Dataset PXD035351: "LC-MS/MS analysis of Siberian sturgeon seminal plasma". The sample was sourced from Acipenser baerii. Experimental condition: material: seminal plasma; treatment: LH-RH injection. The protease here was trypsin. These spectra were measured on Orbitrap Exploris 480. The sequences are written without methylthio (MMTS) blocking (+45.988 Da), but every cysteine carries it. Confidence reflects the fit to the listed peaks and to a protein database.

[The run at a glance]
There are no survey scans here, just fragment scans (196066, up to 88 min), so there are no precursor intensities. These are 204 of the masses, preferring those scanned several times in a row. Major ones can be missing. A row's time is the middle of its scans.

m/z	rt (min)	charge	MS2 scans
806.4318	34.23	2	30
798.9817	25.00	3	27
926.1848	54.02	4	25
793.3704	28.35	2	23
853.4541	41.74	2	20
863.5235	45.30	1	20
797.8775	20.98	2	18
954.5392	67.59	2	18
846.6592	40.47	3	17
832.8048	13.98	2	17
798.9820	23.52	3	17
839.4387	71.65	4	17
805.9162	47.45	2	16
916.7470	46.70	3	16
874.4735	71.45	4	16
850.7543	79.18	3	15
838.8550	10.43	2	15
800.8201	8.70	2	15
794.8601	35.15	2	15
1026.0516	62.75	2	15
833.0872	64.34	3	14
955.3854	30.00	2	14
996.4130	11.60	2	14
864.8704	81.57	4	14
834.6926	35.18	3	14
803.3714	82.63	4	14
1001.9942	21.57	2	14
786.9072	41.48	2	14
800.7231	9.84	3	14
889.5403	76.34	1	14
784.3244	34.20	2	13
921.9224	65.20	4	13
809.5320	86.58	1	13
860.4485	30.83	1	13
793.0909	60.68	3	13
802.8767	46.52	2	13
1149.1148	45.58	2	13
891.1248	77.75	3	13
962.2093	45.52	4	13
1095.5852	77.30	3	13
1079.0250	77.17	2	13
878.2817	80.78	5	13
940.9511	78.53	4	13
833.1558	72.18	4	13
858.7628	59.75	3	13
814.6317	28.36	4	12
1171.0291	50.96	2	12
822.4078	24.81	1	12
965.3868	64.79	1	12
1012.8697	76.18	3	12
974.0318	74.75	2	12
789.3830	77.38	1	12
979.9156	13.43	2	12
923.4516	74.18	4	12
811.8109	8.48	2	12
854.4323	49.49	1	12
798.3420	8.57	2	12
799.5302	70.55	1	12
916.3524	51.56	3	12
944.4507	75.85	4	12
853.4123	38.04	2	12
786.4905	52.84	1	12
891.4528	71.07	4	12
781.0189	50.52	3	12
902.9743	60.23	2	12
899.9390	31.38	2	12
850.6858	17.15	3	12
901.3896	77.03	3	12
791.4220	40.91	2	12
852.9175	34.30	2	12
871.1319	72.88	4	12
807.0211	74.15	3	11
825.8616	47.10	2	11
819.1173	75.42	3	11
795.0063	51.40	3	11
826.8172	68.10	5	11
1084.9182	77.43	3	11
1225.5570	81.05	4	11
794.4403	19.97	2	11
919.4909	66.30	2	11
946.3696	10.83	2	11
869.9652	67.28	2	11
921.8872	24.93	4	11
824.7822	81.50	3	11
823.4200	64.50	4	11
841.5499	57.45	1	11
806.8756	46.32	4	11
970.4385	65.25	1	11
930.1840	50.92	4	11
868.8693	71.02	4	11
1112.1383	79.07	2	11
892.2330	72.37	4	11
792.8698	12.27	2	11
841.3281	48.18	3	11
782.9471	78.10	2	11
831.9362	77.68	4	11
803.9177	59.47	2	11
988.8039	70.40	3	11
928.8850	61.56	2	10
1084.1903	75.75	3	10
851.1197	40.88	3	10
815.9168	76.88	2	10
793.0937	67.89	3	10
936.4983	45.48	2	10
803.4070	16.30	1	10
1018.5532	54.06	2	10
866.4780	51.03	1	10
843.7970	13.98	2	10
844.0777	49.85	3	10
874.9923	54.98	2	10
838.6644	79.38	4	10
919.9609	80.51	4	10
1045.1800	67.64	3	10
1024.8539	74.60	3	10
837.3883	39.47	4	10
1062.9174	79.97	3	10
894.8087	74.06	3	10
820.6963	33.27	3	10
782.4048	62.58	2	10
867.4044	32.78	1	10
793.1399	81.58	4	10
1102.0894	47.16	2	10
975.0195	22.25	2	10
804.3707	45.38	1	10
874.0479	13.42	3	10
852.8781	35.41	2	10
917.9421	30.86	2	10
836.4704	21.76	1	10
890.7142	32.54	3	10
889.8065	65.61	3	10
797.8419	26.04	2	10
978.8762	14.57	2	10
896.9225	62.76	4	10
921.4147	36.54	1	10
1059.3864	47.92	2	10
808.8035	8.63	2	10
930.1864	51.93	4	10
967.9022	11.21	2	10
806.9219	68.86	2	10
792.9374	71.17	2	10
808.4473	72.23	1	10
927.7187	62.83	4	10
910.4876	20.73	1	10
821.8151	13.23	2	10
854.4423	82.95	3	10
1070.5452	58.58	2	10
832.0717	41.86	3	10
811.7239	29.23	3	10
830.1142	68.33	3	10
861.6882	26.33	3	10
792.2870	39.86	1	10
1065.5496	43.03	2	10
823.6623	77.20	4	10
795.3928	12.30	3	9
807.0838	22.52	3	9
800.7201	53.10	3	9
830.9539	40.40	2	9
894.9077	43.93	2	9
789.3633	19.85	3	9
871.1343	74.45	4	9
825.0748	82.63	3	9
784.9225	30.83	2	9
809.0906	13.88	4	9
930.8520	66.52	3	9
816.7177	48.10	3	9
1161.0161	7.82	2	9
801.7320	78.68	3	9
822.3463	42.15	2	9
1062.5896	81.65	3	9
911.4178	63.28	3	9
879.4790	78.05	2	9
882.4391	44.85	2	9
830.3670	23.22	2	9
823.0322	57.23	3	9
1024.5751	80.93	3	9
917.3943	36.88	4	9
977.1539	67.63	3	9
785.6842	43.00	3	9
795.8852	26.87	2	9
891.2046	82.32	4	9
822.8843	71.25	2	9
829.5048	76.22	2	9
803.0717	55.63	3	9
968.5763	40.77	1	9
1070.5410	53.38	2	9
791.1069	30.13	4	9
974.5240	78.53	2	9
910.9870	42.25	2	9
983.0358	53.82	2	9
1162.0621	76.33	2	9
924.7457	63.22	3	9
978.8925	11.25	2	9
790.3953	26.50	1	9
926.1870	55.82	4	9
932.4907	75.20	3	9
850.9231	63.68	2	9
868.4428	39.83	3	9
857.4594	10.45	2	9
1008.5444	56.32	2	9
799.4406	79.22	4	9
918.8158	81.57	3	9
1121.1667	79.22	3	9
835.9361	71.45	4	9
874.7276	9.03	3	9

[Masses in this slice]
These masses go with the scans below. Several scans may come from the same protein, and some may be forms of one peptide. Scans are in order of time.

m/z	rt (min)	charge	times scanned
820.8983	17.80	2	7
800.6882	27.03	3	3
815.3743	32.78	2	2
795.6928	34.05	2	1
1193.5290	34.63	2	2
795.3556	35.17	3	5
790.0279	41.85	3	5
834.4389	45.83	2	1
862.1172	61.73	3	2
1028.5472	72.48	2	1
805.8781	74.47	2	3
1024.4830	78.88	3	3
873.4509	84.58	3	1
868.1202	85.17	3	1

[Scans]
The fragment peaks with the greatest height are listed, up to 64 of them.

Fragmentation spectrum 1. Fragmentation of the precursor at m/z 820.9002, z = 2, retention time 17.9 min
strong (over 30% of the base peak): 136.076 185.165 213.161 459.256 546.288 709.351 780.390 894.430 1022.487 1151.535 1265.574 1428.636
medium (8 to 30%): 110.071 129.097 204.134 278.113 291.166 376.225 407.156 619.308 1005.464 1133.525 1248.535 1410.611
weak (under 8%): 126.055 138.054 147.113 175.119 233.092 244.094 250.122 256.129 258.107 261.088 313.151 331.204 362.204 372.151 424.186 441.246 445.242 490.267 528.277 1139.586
What each peak is: 147.11 (y1 +K), 204.13 (y2 +G), 291.17 (y3 +S), 362.20 (y4 +A), 459.26 (y5 +P), 546.29 (y6 +S), 709.35 (y7 +Y), 780.39 (y8 +A), 894.43 (y9 +N), 1022.49 (y10 +Q), 1151.54 (y11 +E), 1265.57 (y12 +N), 1428.64 (y13 +Y), 213.16 (b2 +VI), 376.23 (b3 +Y), 490.27 (b4 +N), 619.31 (b5 +E), 441.25 (y5-H2O), 528.28 (y6-H2O), 1005.46 (y10-NH3), 1133.53 (y11-H2O), 1248.54 (y12-NH3), 185.17 (a2), 244.09 (NE internal), 256.13 (SPA internal), 258.11 (EQ internal), 278.11 (YN internal), 313.15 (PASG internal), 372.15 (NEQ internal), 407.16 (YNE internal), 136.08 (imm. Y)
Best candidate: VIYNEQNAYSPASGK (prob. 0.99)
Source protein: Adiponectin (EOD39_19520, A0A444UXV5, Acipenser ruthenus)

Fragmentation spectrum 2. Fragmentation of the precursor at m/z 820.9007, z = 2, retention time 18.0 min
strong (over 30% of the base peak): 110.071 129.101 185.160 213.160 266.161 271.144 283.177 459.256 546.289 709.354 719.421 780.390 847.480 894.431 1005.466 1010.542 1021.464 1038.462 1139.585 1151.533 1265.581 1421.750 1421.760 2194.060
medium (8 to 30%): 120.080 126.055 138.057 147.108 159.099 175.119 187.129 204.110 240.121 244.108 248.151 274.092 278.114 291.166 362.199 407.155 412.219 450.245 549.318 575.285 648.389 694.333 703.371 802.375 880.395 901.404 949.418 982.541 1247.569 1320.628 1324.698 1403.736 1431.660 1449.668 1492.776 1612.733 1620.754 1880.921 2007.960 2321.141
The same precursor as scan 1 and at about the same time. Recurring here: that scan's y4, y5, y6, y7, y8, y9, y11 and y12.
What each peak is: 291.17 (y3 +SGK), 362.20 (y4 +A), 459.26 (y5 +P), 546.29 (y6 +S), 709.35 (y7 +Y), 780.39 (y8 +A), 894.43 (y9 +N), 1151.53 (y11 +EQ), 1265.58 (y12 +N), 213.16 (b2 +VI), 129.10 (y1-H2O), 1005.47 (y10-NH3), 1247.57 (y12-H2O), 407.16 (YNE internal)
Best candidate: VIYNEQNAYSPASGK (prob. 0.99)
Source protein: Adiponectin (EOD39_19520, A0A444UXV5, Acipenser ruthenus)
Apparently also in the isolation window: HKNAQDGESAPGKEYQAVVFQR [z=3] - 175.12 (y1), 266.16 (b2), 450.25 (y3), 549.32 (y4), 719.42 (y6), 847.48 (y7), 880.40 (b8), 1010.54 (y8), 1038.46 (b10), 1139.59 (y9), 1320.63 (b13), 1324.70 (y11), 1421.75 (y12), 1449.67 (b14), 1612.73 (b15), 1880.92 (y17), 2194.06 (y20)

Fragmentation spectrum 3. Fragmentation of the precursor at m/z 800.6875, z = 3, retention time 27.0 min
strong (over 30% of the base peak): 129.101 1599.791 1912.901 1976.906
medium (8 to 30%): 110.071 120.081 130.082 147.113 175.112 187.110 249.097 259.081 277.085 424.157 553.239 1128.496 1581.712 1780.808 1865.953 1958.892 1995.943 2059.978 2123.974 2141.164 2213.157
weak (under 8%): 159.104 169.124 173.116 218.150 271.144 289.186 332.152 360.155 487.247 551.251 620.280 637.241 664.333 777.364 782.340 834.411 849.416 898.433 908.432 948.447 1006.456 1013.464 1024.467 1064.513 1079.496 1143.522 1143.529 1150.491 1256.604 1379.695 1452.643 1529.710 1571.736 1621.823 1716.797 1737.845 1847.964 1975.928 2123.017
What each peak is: 147.11 (y1 +K), 218.15 (y2 +A), 289.19 (y3 +A), 551.25 (y5 +M(ox)D), 664.33 (y6 +I), 898.43 (y8 +SF), 1013.46 (y9 +D), 1128.50 (y10 +D), 1256.60 (y11 +K), 1780.81 (y16), 1976.91 (y18 +PV), 2123.97 (y19 +F), 277.09 (b2 +M(ox)E), 424.16 (b3 +F), 620.28 (b5 +PV), 1716.80 (y16-CH4SO), 1912.90 (y18-CH4SO), 1958.89 (y18-H2O), 2059.98 (y19-CH4SO), 360.16 (b3-CH4SO), 110.07 (imm. H), 120.08 (imm. F)
Best candidate: M(ox)EFPVNHGDTKDDSFIM(ox)DAAK (prob. 0.99)
Source protein: Ubiquitin carboxyl-terminal hydrolase (EOD39_4260, A0A444UJ34, Acipenser ruthenus)

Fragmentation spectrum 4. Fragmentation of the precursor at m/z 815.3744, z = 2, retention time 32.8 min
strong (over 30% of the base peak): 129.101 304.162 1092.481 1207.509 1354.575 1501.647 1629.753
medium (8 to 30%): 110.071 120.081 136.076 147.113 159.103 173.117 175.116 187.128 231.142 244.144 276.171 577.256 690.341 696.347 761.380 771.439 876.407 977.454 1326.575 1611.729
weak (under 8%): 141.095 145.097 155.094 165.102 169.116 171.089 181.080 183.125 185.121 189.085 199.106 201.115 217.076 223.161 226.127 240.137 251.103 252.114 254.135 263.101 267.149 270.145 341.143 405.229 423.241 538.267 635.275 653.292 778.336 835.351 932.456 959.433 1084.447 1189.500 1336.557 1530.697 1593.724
What each peak is: 175.12 (y1 +R), 304.16 (y2 +E), 577.26 (y5 +SAD), 690.34 (y6 +L), 761.38 (y7 +A), 876.41 (y8 +D), 977.45 (y9 +T), 1092.48 (y10 +D), 1207.51 (y11 +D), 1354.58 (y12 +F), 1501.65 (y13 +F), 276.17 (b2 +KF), 423.24 (b3 +F), 538.27 (b4 +D), 653.29 (b5 +D), 1326.58 (b12), 1189.50 (y11-H2O), 1336.56 (y12-H2O), 405.23 (b3-H2O), 263.10 (FD internal), 120.08 (imm. F)
Best candidate: KFFDDTDALSADER (prob. 0.99)
Source protein: Ubiquitin carboxyl-terminal hydrolase (EOD39_4260, A0A444UJ34, Acipenser ruthenus)

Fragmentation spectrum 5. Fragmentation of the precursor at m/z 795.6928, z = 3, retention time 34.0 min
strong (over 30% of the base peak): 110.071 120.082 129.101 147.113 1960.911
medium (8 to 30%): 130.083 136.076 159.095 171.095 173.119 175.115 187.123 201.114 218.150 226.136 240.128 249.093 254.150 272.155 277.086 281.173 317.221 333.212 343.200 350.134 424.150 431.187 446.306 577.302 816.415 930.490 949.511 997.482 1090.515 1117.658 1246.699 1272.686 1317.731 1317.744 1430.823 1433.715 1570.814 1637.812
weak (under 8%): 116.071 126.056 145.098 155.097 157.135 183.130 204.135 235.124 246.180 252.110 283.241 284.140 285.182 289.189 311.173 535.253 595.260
What each peak is: 147.11 (y1 +K), 218.15 (y2 +A), 289.19 (y3 +A), 145.10 (y3(2+)), 535.25 (y5 +MD), 997.48 (y9), 1960.91 (y18), 277.09 (b2 +M(ox)E), 424.15 (b3 +F), 129.10 (y1-H2O), 272.16 (y3-NH3), 249.09 (a2), 311.17 (PVN internal), 350.13 (DSF internal), 110.07 (imm. H), 120.08 (imm. F)
Best candidate: M(ox)EFPVNHGDTKDDSFIMDAAK picked at isotope +1 (prob. 0.80)
Source protein: Ubiquitin carboxyl-terminal hydrolase (EOD39_4260, A0A444UJ34, Acipenser ruthenus), if the peptide is right

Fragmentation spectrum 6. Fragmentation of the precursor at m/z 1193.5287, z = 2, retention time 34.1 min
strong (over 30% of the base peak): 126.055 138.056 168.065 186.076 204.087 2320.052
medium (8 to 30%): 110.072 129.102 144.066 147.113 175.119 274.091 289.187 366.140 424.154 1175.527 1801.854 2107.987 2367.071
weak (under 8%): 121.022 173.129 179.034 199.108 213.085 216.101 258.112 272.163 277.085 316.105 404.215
What each peak is: 147.11 (y1 +K), 289.19 (y3 +AA), 404.22 (y4 +D), 2107.99 (y19), 277.09 (b2 +M(ox)E), 424.15 (b3 +F), 129.10 (y1-H2O), 272.16 (y3-NH3), 110.07 (imm. H)
Best candidate: M(ox)EFPVNHGDTKDDSFIMDAAK picked at isotope +2 (prob. 0.80); else M(ox)EFPVN(deam)HGDTKDDSFIMDAAK picked at isotope +1 (prob. 0.10)
Source protein: Ubiquitin carboxyl-terminal hydrolase (EOD39_4260, A0A444UJ34, Acipenser ruthenus)

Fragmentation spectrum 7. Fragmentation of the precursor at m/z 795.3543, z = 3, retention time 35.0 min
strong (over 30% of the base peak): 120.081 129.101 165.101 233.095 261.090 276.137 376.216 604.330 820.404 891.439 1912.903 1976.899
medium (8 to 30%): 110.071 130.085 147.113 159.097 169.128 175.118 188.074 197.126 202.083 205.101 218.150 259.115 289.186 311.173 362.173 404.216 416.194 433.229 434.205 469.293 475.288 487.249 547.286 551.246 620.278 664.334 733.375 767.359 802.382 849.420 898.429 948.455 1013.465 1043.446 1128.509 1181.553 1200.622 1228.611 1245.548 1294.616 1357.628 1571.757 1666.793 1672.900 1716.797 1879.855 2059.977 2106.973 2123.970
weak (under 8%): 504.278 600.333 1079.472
Against scan 3, the neutral mass is about 16.00 Da lighter. Recurring here: that scan's y2, y3, y5, y6, y8, y9, y18 and y19. Moved by the same mass: that scan's b2 to 261.09.
What each peak is: 147.11 (y1 +K), 218.15 (y2 +A), 289.19 (y3 +A), 404.22 (y4 +D), 551.25 (y5 +M(ox)), 664.33 (y6 +I), 898.43 (y8 +SF), 1013.47 (y9 +D), 1357.63 (y12 +TKD), 1879.86 (y17), 1976.90 (y18 +P), 2123.97 (y19 +F), 261.09 (b2 +ME), 129.10 (y1-H2O), 130.09 (y1-NH3), 487.25 (y5-CH4SO), 600.33 (y6-CH4SO), 1912.90 (y18-CH4SO), 2059.98 (y19-CH4SO), 620.28 (b11-NH3(2+)), 233.10 (a2), 311.17 (PVN internal), 110.07 (imm. H), 120.08 (imm. F)
Best candidate: MEFPVNHGDTKDDSFIM(ox)DAAK (prob. 0.99)
Source protein: Ubiquitin carboxyl-terminal hydrolase (EOD39_4260, A0A444UJ34, Acipenser ruthenus)

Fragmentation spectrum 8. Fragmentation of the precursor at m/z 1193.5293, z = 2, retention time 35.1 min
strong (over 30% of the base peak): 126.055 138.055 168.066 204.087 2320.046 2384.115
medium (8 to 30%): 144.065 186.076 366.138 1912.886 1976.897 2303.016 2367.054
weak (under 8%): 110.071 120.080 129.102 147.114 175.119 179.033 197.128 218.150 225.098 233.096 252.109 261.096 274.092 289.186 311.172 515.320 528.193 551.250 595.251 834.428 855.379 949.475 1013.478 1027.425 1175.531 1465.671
What each peak is: 147.11 (y1 +K), 218.15 (y2 +A), 289.19 (y3 +A), 551.25 (y5 +M(ox)D), 1976.90 (y18), 855.38 (b7), 1027.43 (b9 +GD), 129.10 (y1-H2O), 1465.67 (y14-CH4SO), 233.10 (a2), 110.07 (imm. H), 120.08 (imm. F)
Best candidate: MEFPVNHGDTKDDSFIM(ox)DAAK picked at isotope +2 (prob. 0.90)
Source protein: Ubiquitin carboxyl-terminal hydrolase (EOD39_4260, A0A444UJ34, Acipenser ruthenus)

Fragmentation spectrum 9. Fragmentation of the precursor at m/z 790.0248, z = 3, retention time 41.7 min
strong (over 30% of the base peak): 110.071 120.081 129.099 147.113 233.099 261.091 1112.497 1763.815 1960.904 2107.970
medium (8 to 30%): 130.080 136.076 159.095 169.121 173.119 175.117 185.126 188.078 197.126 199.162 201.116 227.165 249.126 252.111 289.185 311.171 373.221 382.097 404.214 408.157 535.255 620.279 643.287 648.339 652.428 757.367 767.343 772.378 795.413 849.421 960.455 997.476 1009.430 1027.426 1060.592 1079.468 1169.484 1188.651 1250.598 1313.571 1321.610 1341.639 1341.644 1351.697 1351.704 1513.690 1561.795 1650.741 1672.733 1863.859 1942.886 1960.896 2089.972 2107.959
Compared with scan 7, the neutral mass is about 15.99 Da lighter. The peaks in common include that scan's b2, y1, y3 and y4. Shifted by that mass: that scan's y5 to 535.26, y6 to 648.34, y9 to 997.48, y12 to 1341.64, y17 to 1863.86.
What each peak is: 147.11 (y1 +K), 289.19 (y3 +AA), 404.21 (y4 +D), 535.26 (y5 +M), 648.34 (y6 +I), 795.41 (y7 +F), 997.48 (y9 +DS), 1112.50 (y10 +D), 1341.64 (y12 +TK), 1513.69 (y14 +GD), 1650.74 (y15 +H), 1863.86 (y17 +VN), 1960.90 (y18 +P), 2107.97 (y19 +F), 261.09 (b2 +ME), 408.16 (b3 +F), 1027.43 (b9), 1942.89 (y18-H2O), 2089.97 (y19-H2O), 1009.43 (b9-H2O), 620.28 (b11-NH3(2+)), 233.10 (a2), 252.11 (NH internal), 311.17 (PVN internal), 110.07 (imm. H), 120.08 (imm. F)
Best candidate: MEFPVNHGDTKDDSFIMDAAK (prob. 0.99)
Source protein: Ubiquitin carboxyl-terminal hydrolase (EOD39_4260, A0A444UJ34, Acipenser ruthenus)

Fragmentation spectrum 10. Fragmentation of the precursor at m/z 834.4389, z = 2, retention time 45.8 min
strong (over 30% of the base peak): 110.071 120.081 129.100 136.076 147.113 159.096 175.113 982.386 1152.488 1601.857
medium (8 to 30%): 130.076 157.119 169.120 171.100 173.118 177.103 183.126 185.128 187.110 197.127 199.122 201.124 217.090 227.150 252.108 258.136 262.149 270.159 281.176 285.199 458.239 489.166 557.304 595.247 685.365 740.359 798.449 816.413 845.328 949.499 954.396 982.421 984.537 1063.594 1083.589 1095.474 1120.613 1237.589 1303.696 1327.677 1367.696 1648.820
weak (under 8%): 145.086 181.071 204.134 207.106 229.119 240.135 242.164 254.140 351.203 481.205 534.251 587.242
What each peak is: 147.11 (y1 +K), 458.24 (y4 +HSS), 557.30 (y5 +V), 685.37 (y6 +Q), 798.45 (y7 +L), 984.54 (y8 +W), 1083.59 (y9 +V), 110.07 (imm. H)
Best candidate: LGVGEEVWLQVHSSK (prob. 0.99)
Source protein: Adiponectin (EOD39_19520, A0A444UXV5, Acipenser ruthenus)

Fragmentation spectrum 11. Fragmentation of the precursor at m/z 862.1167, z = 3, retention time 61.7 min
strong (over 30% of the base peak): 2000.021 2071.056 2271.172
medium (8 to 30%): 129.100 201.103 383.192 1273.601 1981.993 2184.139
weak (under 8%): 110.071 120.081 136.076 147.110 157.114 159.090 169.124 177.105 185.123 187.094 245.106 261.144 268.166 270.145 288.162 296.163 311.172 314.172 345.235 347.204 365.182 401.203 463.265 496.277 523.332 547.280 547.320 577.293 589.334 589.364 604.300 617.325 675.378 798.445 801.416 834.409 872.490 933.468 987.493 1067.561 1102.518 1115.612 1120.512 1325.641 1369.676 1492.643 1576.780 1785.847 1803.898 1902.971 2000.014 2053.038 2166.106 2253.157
What each peak is: 347.20 (y3 +TAR), 547.28 (y5 +AE), 675.38 (y6 +K), 933.47 (y8 +EE), 1273.60 (y12), 1576.78 (y14 +FR), 1803.90 (y16 +NI), 1902.97 (y17 +V), 2000.02 (y18 +P), 2071.06 (y19 +A), 2184.14 (y20 +L), 2271.17 (y21 +S), 314.17 (b3 +(ac)-ASL), 401.20 (b4 +S), 1981.99 (y18-H2O), 2053.04 (y19-H2O), 2253.16 (y21-H2O), 296.16 (b3-H2O), 383.19 (b4-H2O), 496.28 (b5-H2O), 268.17 (APV internal), 311.17 (PVN internal), 120.08 (imm. F)
Best candidate: (ac)-ASLSLAPVNIFRPGADEEKAETAR (prob. 0.99)
Source protein: T-complex protein 1 subunit beta (EOD39_15079, A0A662YL90, Acipenser ruthenus)

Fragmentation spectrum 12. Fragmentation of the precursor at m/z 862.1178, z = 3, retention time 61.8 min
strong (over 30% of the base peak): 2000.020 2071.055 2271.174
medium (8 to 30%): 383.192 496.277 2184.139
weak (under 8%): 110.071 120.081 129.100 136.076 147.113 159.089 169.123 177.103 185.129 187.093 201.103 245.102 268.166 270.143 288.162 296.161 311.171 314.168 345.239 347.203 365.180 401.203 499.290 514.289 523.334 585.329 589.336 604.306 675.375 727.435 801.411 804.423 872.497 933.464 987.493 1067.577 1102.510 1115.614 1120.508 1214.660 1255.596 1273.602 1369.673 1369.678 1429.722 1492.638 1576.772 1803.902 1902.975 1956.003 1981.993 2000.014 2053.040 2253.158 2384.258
The same precursor as scan 11 and at about the same time. Shared peaks include that scan's y12, y14, y16, y17, y18, y19, y20 and y21.
What each peak is: 347.20 (y3 +TAR), 675.38 (y6 +KAE), 804.42 (y7 +E), 933.46 (y8 +E), 1273.60 (y12), 1576.77 (y14 +FR), 1803.90 (y16 +NI), 1902.98 (y17 +V), 2000.02 (y18 +P), 2071.06 (y19 +A), 2184.14 (y20 +L), 2271.17 (y21 +S), 2384.26 (y22 +L), 314.17 (b3 +(ac)-ASL), 401.20 (b4 +S), 514.29 (b5 +L), 585.33 (b6 +A), 1102.51 (y10-NH3), 1255.60 (y12-H2O), 1981.99 (y18-H2O), 2053.04 (y19-H2O), 2253.16 (y21-H2O), 296.16 (b3-H2O), 383.19 (b4-H2O), 496.28 (b5-H2O), 185.13 (LA internal), 268.17 (APV internal), 311.17 (PVN internal), 120.08 (imm. F)
Best candidate: (ac)-ASLSLAPVNIFRPGADEEKAETAR (prob. 0.99)
Source protein: T-complex protein 1 subunit beta (EOD39_15079, A0A662YL90, Acipenser ruthenus)

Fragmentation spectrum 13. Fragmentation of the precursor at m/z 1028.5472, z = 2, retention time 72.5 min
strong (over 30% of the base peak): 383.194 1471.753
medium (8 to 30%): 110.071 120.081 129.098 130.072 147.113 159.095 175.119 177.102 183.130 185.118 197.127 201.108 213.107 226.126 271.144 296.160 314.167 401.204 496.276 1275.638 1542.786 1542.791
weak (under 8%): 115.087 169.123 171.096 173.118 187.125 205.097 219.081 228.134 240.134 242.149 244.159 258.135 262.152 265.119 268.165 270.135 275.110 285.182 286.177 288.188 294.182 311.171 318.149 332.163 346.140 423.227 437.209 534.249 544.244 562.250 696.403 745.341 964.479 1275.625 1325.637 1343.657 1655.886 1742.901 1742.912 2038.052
Relative to scan 11, this peptide measures about 528.25 Da lighter. Recurring here: that scan's b3 and b4. Moved by the same mass: scan 11's y12 to 745.34 (y7 here), y16 to 1275.64 (y11 here), y18 to 1471.75 (y13 here), y19 to 1542.79 (y14 here), y20 to 1655.89 (y15 here).
What each peak is: 147.11 (y1 +K), 745.34 (y7), 1275.64 (y11), 1471.75 (y13 +PV), 1542.79 (y14 +A), 1655.89 (y15 +L), 1742.91 (y16 +S), 314.17 (b3 +(ac)-ASL), 401.20 (b4 +S), 296.16 (b3-H2O), 383.19 (b4-H2O), 496.28 (b5-H2O), 286.18 (a3), 197.13 (PV internal), 228.13 (NI internal), 268.17 (APV internal), 311.17 (PVN internal), 120.08 (imm. F)
Best candidate: (ac)-ASLSLAPVNIFRPGADEEK (prob. 0.90)
Source protein: T-complex protein 1 subunit beta (EOD39_15079, A0A662YL90, Acipenser ruthenus)

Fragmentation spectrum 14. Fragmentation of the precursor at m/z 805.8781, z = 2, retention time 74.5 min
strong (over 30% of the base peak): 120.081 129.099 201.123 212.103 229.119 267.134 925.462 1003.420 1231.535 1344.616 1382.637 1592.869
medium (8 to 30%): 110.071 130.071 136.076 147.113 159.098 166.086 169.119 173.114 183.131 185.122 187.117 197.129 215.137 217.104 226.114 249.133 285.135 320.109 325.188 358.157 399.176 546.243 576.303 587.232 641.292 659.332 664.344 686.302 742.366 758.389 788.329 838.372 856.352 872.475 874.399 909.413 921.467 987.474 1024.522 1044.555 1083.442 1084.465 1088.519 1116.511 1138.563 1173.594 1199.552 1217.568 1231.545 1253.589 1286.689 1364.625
What each peak is: 166.09 (y1 +F), 267.13 (y2 +T), 664.34 (y5 +HFI), 925.46 (y7 +NF), 1024.52 (y8 +V), 1138.56 (y9 +N), 1253.59 (y10 +D), 1382.64 (y11 +E), 229.12 (b2 +VE), 358.16 (b3 +E), 587.23 (b5 +DN), 686.30 (b6 +V), 1084.47 (b9 +NFH), 1231.54 (b10 +F), 1344.62 (b11 +I), 1364.63 (y11-H2O), 201.12 (a2), 197.13 (IT-H2O internal), 215.14 (IT internal), 285.14 (FH internal), 399.18 (NFH internal), 546.24 (NFHF internal), 110.07 (imm. H), 120.08 (imm. F)
Best candidate: VEEDNVNFHFITF (prob. 0.99)
Source protein: Ubiquitin carboxyl-terminal hydrolase (EOD39_4260, A0A444UJ34, Acipenser ruthenus)

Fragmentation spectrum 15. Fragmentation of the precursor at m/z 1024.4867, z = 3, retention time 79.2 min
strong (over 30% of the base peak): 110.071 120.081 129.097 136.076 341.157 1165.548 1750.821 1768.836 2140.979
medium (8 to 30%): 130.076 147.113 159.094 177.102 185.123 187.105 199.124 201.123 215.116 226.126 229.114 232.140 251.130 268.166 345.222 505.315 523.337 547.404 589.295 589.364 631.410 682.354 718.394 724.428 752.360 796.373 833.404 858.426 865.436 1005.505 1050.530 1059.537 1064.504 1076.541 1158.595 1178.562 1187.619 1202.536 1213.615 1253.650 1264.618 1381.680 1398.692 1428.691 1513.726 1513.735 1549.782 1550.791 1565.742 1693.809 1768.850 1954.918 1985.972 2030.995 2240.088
What each peak is: 232.14 (y2 +GR), 589.30 (y5 +ELD), 752.36 (y6 +Y), 865.44 (y7 +L), 1050.53 (y9 +GQ), 1165.55 (y10 +D), 1264.62 (y11 +V), 229.11 (b2 +VE), 1693.81 (b14), 215.12 (y2-NH3), 201.12 (a2), 110.07 (imm. H), 120.08 (imm. F), 136.08 (imm. Y)
Best candidate: VEEDNVNFHFITFTNVDGQLYELDGR (prob. 0.90)
Source protein: Ubiquitin carboxyl-terminal hydrolase (EOD39_4260, A0A444UJ34, Acipenser ruthenus)

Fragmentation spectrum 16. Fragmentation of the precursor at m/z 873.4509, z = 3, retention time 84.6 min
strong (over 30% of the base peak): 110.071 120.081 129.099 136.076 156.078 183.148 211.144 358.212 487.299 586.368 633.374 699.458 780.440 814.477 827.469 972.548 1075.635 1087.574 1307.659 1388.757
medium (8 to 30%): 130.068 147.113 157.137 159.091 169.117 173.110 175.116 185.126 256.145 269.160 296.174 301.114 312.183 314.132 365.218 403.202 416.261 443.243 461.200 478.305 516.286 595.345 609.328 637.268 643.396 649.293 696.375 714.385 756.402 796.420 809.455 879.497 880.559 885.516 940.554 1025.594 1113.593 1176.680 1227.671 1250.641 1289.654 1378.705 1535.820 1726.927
What each peak is: 416.26 (y3 +QLR), 487.30 (y4 +A), 586.37 (y5 +V), 699.46 (y6 +L), 814.48 (y7 +D), 885.52 (y8 +A), 972.55 (y9 +S), 1087.57 (y10 +D), 1250.64 (y11 +Y), 1307.66 (y12 +G), 1378.71 (y13 +A), 185.13 (b2 +AL), 403.20 (b4 +AM(ox)), 516.29 (b5 +L), 714.39 (b7 +PT), 827.47 (b8 +I), 940.55 (b9 +I), 1289.65 (y12-H2O), 696.38 (b7-H2O), 809.46 (b8-H2O), 301.11 (ADN internal), 136.08 (imm. Y)
Best candidate: ALAM(ox)LPTIIADNAGYDSADLVAQLR (prob. 0.99)
Source protein: T-complex protein 1 subunit beta (EOD39_15079, A0A662YL90, Acipenser ruthenus)

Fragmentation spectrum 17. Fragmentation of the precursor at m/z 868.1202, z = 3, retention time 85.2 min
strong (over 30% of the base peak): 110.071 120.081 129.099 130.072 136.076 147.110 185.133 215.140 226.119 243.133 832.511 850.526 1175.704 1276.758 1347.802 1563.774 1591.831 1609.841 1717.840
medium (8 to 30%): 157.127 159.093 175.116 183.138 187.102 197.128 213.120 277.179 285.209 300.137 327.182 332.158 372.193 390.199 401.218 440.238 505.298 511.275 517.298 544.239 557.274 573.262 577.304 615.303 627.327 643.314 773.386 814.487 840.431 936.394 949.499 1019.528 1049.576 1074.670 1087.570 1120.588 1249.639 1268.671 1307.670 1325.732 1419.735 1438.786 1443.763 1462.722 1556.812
Relative to scan 16, this peptide measures about 15.99 Da lighter. Shared peaks include that scan's y7, y10 and y12.
What each peak is: 175.12 (y1 +R), 814.49 (y7), 1087.57 (y10 +DSA), 1307.67 (y12 +GY), 1717.84 (b17), 136.08 (imm. Y)
Best candidate: ALAMLPTIIADNAGYDSADLVAQLR (prob. 0.60)
Source protein: T-complex protein 1 subunit beta (EOD39_15079, A0A662YL90, Acipenser ruthenus), if the peptide is right

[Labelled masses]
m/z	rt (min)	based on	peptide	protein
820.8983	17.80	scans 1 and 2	VIYNEQNAYSPASGK	Adiponectin (A0A444UXV5)
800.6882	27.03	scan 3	M(ox)EFPVNHGDTKDDSFIM(ox)DAAK	Ubiquitin carboxyl-terminal hydrolase (A0A444UJ34)
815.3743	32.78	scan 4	KFFDDTDALSADER	Ubiquitin carboxyl-terminal hydrolase (A0A444UJ34)
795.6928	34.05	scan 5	M(ox)EFPVNHGDTKDDSFIMDAAK picked at isotope +1 (uncertain)	Ubiquitin carboxyl-terminal hydrolase (A0A444UJ34), if the peptide is right
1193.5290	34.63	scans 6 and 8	MEFPVNHGDTKDDSFIM(ox)DAAK picked at isotope +2	Ubiquitin carboxyl-terminal hydrolase (A0A444UJ34)
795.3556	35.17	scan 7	MEFPVNHGDTKDDSFIM(ox)DAAK	Ubiquitin carboxyl-terminal hydrolase (A0A444UJ34)
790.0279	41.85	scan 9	MEFPVNHGDTKDDSFIMDAAK	Ubiquitin carboxyl-terminal hydrolase (A0A444UJ34)
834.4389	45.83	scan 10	LGVGEEVWLQVHSSK	Adiponectin (A0A444UXV5)
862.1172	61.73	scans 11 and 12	(ac)-ASLSLAPVNIFRPGADEEKAETAR	T-complex protein 1 subunit beta (A0A662YL90)
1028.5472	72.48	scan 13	(ac)-ASLSLAPVNIFRPGADEEK	T-complex protein 1 subunit beta (A0A662YL90)
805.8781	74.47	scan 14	VEEDNVNFHFITF	Ubiquitin carboxyl-terminal hydrolase (A0A444UJ34)
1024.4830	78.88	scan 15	VEEDNVNFHFITFTNVDGQLYELDGR	Ubiquitin carboxyl-terminal hydrolase (A0A444UJ34)
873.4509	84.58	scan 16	ALAM(ox)LPTIIADNAGYDSADLVAQLR	T-complex protein 1 subunit beta (A0A662YL90)
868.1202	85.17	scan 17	ALAMLPTIIADNAGYDSADLVAQLR (uncertain)	T-complex protein 1 subunit beta (A0A662YL90), if the peptide is right

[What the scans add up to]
- Scans 1, 2 and 10: 2 peptides of Adiponectin (EOD39_19520, A0A444UXV5, Acipenser ruthenus). These scans cover residues 118-132 and 187-201 of its 224 residues.
- Scans 3, 4, 6, 7, 8, 9, 14 and 15: 4 peptides of Ubiquitin carboxyl-terminal hydrolase (EOD39_4260, A0A444UJ34, Acipenser ruthenus). These scans cover residues 101-114 and 139-185 of its 208 residues. Scan 5 may belong here too.
- Scans 11, 12, 13 and 16: 3 peptides of T-complex protein 1 subunit beta (EOD39_15079, A0A662YL90, Acipenser ruthenus). These scans cover residues 21-44 and 378-402 of its 462 residues. Scan 17 may belong here too.